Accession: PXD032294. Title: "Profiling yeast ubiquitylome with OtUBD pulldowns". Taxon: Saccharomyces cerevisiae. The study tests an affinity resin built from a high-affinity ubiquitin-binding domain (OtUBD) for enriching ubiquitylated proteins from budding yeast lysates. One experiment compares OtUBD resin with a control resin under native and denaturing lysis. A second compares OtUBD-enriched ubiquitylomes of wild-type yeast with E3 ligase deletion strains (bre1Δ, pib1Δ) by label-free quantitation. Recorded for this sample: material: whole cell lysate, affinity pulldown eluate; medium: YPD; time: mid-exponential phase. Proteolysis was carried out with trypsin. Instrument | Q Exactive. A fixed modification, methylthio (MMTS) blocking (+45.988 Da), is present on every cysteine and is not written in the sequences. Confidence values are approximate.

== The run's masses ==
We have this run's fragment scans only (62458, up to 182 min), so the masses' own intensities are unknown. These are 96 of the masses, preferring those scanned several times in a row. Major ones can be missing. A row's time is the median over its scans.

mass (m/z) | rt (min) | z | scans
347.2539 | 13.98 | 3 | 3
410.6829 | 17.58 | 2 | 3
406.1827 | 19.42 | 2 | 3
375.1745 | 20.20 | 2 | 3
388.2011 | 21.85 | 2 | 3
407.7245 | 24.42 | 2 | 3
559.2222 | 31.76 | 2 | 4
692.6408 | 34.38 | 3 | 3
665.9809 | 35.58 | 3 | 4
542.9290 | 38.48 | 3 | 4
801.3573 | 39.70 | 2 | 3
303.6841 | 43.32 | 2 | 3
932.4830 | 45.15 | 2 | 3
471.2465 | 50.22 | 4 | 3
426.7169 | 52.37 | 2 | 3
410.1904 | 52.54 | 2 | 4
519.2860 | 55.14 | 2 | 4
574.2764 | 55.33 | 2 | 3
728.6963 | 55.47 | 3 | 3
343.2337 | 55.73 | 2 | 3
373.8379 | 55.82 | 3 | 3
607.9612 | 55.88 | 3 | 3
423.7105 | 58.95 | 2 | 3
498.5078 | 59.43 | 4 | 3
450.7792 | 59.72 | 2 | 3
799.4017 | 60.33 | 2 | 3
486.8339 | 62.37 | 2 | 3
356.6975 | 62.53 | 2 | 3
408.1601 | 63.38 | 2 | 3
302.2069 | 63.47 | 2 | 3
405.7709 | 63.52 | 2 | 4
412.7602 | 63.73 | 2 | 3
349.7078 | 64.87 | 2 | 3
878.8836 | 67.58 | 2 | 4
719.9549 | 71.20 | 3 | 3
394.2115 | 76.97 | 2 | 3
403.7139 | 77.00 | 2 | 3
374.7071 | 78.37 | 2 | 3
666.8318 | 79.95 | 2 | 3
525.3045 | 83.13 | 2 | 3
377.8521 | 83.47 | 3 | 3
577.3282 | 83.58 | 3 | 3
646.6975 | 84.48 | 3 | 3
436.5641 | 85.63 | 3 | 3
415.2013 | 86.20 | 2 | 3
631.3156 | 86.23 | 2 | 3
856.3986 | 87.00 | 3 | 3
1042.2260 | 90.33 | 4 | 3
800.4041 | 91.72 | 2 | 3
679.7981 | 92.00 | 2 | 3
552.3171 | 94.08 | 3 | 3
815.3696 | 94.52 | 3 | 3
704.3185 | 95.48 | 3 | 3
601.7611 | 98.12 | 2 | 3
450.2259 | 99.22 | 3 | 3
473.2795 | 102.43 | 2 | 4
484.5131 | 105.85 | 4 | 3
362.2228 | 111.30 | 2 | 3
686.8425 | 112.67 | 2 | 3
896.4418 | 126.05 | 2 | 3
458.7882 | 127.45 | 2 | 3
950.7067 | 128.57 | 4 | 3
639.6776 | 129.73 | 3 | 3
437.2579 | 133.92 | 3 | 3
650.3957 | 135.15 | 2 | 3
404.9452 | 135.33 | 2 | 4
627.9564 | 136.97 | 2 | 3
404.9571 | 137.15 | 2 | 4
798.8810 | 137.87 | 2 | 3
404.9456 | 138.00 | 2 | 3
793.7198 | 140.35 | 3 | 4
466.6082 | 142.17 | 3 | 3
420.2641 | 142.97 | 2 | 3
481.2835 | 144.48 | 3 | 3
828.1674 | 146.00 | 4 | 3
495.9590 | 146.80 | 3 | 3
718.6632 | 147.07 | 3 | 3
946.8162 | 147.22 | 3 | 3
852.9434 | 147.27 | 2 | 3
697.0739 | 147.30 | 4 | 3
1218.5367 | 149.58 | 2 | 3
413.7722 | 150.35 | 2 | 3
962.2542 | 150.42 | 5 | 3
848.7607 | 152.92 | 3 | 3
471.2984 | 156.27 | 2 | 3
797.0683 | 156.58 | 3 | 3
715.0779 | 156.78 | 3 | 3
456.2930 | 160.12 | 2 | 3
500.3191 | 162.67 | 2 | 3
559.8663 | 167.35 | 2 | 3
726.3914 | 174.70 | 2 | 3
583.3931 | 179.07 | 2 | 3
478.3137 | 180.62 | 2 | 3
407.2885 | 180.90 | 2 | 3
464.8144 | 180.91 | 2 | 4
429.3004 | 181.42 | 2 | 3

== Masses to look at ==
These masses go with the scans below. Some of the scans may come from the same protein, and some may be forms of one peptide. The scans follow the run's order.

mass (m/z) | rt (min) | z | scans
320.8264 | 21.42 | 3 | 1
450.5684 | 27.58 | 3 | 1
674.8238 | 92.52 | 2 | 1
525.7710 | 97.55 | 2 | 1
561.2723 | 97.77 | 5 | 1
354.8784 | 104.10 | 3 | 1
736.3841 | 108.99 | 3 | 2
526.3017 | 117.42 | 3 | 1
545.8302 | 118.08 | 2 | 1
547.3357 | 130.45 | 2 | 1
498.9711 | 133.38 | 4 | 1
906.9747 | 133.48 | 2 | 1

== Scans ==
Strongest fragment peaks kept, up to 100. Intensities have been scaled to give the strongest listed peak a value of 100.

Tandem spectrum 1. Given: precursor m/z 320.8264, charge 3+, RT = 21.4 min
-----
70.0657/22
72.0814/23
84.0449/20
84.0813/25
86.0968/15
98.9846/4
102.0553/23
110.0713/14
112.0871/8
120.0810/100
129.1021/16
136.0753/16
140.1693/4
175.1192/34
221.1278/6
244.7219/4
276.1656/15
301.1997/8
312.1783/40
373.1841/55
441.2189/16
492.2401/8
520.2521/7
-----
Assignment: RTDFEHR
Est. probability: 0.99
Runners-up: none found
From: U3 small nucleolar RNA-associated protein 6 (UTP6, Q02354)
Peak identities:
120.0810  Imm-F
373.1841  b3
312.1783  y2
175.1192  y1
102.0553  Imm-E
84.0449  Imm-E-H2O
441.2189  y3
110.0713  Imm-H
112.0871  Imm-R-NH3
520.2521  b4

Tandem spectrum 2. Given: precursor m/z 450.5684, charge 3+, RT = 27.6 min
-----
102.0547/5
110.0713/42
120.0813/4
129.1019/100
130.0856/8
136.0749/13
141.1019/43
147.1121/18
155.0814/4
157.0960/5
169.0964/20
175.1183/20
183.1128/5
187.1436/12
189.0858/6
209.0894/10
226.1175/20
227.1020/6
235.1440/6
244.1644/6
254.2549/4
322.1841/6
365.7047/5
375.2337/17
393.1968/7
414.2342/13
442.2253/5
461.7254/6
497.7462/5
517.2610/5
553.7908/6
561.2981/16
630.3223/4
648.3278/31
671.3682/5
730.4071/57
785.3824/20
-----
Assignment: DKLAHHSADLSR
Est. probability: 0.98
Runners-up: none found
From: Outer spore wall assembly protein SHE10 (SHE10, P53075)
Peak identities:
110.0713  Imm-H
648.3278  y6
175.1183  y1
785.3824  y7
226.1175  b2-H2O
375.2337  y3
561.2981  y5
393.1968  y7(2+)
227.1020  b2-NH3
461.7254  y8(2+)
322.1841  LAH internal
553.7908  y10(2+)
630.3223  y6-H2O

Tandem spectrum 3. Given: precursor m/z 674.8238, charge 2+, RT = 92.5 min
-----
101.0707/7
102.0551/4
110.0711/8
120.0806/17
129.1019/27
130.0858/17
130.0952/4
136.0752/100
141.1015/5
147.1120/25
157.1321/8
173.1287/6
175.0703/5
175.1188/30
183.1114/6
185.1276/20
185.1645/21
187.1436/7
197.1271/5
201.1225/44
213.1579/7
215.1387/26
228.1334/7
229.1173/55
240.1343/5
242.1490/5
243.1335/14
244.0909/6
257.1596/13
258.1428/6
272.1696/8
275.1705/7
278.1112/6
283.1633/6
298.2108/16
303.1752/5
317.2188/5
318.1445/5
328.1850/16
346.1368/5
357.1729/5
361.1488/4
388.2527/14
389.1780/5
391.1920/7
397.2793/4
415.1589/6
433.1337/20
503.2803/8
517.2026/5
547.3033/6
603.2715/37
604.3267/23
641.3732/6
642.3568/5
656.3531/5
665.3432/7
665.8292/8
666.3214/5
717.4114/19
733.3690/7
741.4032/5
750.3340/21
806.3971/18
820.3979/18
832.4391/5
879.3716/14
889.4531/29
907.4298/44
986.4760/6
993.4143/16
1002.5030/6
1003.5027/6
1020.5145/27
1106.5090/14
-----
Assignment: (-17.03)-QAYNGDLTDLQK
Est. probability: 0.99
Runners-up: none found
From: Glutamate 5-kinase (PRO1, P32264)
Peak identities:
136.0752  Imm-Y
889.4531  y8
129.1019  y1-H2O
147.1120  y1
604.3267  y5
717.4114  y6
130.0858  y1-NH3
388.2527  y3
257.1596  y2-H2O
503.2803  y4
275.1705  y2
101.0707  Imm-Q
258.1428  y2-NH3
1003.5027  y9
986.4760  y9-NH3
517.2026  b5
832.4391  y7
357.1729  DLQ internal
318.1445  a3
346.1368  b3

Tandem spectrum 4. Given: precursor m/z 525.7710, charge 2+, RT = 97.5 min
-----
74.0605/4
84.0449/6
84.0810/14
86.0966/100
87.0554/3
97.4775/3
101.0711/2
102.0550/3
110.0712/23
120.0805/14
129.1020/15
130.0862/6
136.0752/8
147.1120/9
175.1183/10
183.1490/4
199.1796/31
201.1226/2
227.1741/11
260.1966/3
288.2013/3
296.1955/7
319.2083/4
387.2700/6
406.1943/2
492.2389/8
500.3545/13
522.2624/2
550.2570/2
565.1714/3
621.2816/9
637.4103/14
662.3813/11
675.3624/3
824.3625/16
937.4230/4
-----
Assignment: LLCTAQDLK
Est. probability: 0.95
Runners-up: none found
From: Protein FMP42 (FMP42, Q04991)
Peak identities:
86.0966  Imm-L/I
199.1796  a2
824.3625  y7
129.1020  y1-H2O
84.0810  Imm-K-NH3
227.1741  b2
147.1120  y1
130.0862  y1-NH3
84.0449  Imm-Q-NH3
74.0605  Imm-T
260.1966  y2
675.3624  y6
101.0711  Imm-Q

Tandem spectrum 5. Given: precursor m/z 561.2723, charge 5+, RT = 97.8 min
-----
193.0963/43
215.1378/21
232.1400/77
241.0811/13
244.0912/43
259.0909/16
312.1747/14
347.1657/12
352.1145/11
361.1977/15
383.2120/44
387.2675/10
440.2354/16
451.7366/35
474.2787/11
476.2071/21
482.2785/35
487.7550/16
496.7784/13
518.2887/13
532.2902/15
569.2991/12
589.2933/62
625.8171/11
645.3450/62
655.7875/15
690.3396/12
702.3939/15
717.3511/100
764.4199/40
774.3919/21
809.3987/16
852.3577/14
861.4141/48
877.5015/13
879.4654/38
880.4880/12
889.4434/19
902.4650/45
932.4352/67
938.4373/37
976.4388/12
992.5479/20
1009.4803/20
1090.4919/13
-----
Assignment: IKGLHSDQIEEELGYNDSEYVAHR
Est. probability: 0.99
Runners-up: none found
From: Glutamate 5-kinase (PRO1, P32264)
Peak identities:
645.3450  y5
861.4141  y7
383.2120  y3
879.4654  b8
482.2785  y4
774.3919  y6
992.5479  b9
440.2354  b8(2+)
655.7875  y11(2+)
312.1747  y2
496.7784  b9(2+)
1090.4919  y9
976.4388  y8
690.3396  b12(2+)
625.8171  b11(2+)

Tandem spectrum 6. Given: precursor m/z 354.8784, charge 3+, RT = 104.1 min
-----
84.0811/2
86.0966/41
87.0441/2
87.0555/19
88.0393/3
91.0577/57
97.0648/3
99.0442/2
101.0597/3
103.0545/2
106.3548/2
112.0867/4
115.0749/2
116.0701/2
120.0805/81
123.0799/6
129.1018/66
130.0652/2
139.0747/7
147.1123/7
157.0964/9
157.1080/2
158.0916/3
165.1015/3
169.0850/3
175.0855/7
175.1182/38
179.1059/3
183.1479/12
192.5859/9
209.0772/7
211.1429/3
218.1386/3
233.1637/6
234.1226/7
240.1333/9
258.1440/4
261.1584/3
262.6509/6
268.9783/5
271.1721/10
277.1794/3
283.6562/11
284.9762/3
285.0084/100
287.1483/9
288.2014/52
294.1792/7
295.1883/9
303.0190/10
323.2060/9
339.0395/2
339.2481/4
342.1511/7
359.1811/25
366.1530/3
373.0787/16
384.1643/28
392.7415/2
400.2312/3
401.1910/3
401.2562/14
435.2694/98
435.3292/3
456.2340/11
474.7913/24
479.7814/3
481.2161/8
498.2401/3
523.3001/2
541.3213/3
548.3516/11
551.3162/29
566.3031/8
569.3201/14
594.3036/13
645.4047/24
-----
Assignment: NFRPIFLR
Est. probability: 0.99
Runners-up: none found
From: Lysophospholipid acyltransferase (ALE1, Q08548)
Peak identities:
435.2694  y3
120.0805  Imm-F
288.2014  y2
86.0966  Imm-L/I
175.1182  y1
474.7913  y7(2+)
645.4047  y5
87.0555  a1
401.2562  y6(2+)
183.1479  PI-CO internal
548.3516  y4
271.1721  y2-NH3
323.2060  y5(2+)
234.1226  a2
233.1637  IF-CO internal
112.0867  Imm-R-NH3
158.0916  y1-NH3
261.1584  IF internal
211.1429  PI internal
218.1386  y3(2+)
401.1910  b3-NH3
498.2401  b4-NH3
157.1080  y1-H2O
392.7415  y6-NH3(2+)

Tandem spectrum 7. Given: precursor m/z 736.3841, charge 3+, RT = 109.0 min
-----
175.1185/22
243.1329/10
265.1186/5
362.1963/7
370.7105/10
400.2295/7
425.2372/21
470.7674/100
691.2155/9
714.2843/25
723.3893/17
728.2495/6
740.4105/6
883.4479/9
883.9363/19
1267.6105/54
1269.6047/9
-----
Assignment: (-17.03)-QSLIAIEREEDSIPSRPQR
Est. probability: 0.90
Runners-up: none found
From: Protein FMP42 (FMP42, Q04991)
Peak identities:
470.7674  y8(2+)
1267.6105  b11
175.1185  y1
425.2372  b4
723.3893  y6-NH3
370.7105  y6(2+)
243.1329  IE internal
883.4479  y15-NH3(2+)
400.2295  y3
362.1963  y6-NH3(2+)
740.4105  y6

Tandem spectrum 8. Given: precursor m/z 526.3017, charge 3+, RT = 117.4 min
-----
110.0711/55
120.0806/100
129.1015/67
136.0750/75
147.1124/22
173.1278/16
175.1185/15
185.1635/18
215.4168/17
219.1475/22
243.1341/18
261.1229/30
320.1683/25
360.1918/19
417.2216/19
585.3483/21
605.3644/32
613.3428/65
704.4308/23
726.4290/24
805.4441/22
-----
Assignment: YRPPVLM(+15.99)VPYVVK
Est. probability: 0.99
Runners-up: none found
From: C-22 sterol desaturase ERG5 (ERG5, P54781)
Peak identities:
136.0750  Imm-Y
129.1015  y1-H2O
613.3428  b5
605.3644  y5
261.1229  PY internal
320.1683  b2
726.4290  b6
704.4308  y6
147.1124  y1
585.3483  a5
360.1918  VLM(+15.99) internal
417.2216  b3
173.1278  y3(2+)

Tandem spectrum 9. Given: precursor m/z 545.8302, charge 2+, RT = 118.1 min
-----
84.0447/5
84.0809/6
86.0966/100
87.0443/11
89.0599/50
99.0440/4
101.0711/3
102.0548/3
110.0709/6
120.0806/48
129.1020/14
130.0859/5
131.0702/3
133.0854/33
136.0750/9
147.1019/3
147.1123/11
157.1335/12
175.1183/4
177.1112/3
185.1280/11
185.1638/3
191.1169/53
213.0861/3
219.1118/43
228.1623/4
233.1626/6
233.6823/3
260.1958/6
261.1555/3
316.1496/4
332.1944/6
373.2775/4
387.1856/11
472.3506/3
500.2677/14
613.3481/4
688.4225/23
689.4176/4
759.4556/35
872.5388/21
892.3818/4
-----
Assignment: AFIASEVLIK
Est. probability: 0.99
Runners-up: none found
From: Large ribosomal subunit protein uL1A (RPL1A, P0CX43)
Peak identities:
86.0966  Imm-L/I
191.1169  a2
120.0806  Imm-F
219.1118  b2
759.4556  y7
688.4225  y6
872.5388  y8
129.1020  y1-H2O
157.1335  IA-CO internal
147.1123  y1
387.1856  ASEV internal
185.1280  IA internal
260.1958  y2
332.1944  b3
84.0809  Imm-K-NH3
130.0859  y1-NH3
84.0447  Imm-E-H2O
316.1496  SEV internal
373.2775  y3
472.3506  y4
102.0548  Imm-E

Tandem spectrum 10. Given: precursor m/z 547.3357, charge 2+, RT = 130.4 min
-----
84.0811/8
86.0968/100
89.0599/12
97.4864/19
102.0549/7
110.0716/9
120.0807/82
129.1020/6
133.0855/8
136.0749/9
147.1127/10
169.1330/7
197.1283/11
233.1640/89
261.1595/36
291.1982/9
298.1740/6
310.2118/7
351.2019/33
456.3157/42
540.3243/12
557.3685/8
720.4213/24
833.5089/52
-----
Assignment: FIIYTPVLK
Est. probability: 0.99
Runners-up: none found
From: ISWI one complex protein 4 (IOC4, Q04213)
Peak identities:
86.0968  Imm-L/I
233.1640  a2
120.0807  Imm-F
833.5089  y7
456.3157  y4
261.1595  b2
720.4213  y6
197.1283  PV internal
147.1127  y1
136.0749  Imm-Y
557.3685  y5
84.0811  Imm-K-NH3
169.1330  PV-CO internal
310.2118  PVL internal
298.1740  TPV internal
129.1020  y1-H2O

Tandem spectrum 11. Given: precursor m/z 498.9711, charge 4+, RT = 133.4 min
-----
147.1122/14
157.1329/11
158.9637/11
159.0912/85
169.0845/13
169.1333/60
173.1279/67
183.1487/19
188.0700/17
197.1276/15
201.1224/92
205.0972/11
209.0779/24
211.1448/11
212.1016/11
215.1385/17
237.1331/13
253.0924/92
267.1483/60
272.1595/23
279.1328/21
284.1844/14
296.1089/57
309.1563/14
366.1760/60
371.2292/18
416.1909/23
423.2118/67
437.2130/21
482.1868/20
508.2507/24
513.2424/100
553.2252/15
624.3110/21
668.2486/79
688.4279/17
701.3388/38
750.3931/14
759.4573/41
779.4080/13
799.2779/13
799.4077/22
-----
Assignment: DHIAAGGKPVCVMDAWCK
Est. probability: 0.99
Runners-up: none found
From: C-22 sterol desaturase ERG5 (ERG5, P54781)
Peak identities:
253.0924  b2
159.0912  Imm-W
668.2486  y5
366.1760  b3
296.1089  y2
508.2507  b5
437.2130  b4
482.1868  y3
553.2252  y4
147.1122  y1
750.3931  b8

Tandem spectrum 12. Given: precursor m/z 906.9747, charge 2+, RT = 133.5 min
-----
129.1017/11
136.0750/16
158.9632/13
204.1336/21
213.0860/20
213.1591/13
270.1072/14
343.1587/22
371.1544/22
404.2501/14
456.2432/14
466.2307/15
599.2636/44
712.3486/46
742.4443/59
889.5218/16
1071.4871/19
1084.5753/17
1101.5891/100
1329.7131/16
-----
Assignment: LPDGTLDPDFPLQTVGK
Est. probability: 0.90
Runners-up: none found
From: Glutamate 5-kinase (PRO1, P32264)
Peak identities:
1101.5891  y10
742.4443  y7
712.3486  b7
599.2636  PDGTLD internal
371.1544  PDGT internal
204.1336  y2
213.0860  PD internal
1071.4871  b10
1084.5753  y10-NH3
889.5218  y8
1329.7131  y12
466.2307  b5-H2O
270.1072  PDG internal
404.2501  y4
129.1017  y1-H2O

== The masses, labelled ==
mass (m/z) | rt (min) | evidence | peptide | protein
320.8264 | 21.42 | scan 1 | RTDFEHR | UTP6
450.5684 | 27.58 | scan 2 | DKLAHHSADLSR | SHE10
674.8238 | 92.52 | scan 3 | (-17.03)-QAYNGDLTDLQK | PRO1
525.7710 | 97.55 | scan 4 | LLCTAQDLK | FMP42
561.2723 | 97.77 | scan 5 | IKGLHSDQIEEELGYNDSEYVAHR | PRO1
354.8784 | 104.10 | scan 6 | NFRPIFLR | ALE1
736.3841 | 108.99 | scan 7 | (-17.03)-QSLIAIEREEDSIPSRPQR | FMP42
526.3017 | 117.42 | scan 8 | YRPPVLM(+15.99)VPYVVK | ERG5
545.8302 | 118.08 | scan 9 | AFIASEVLIK | RPL1A
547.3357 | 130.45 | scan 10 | FIIYTPVLK | IOC4
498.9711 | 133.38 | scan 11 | DHIAAGGKPVCVMDAWCK | ERG5
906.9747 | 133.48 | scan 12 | LPDGTLDPDFPLQTVGK | PRO1

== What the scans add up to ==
- Scans 3, 5 and 12: 3 peptides of Glutamate 5-kinase (PRO1, P32264). These scans cover residues 270-281, 368-384 and 397-420 of its 428 residues.
- Scans 4 and 7: 2 peptides of Protein FMP42 (FMP42, Q04991). These scans cover residues 54-62 and 248-266 of its 504 residues.
- Scans 8 and 11: 2 peptides of C-22 sterol desaturase ERG5 (ERG5, P54781). These scans cover residues 284-301 and 399-411 of its 538 residues.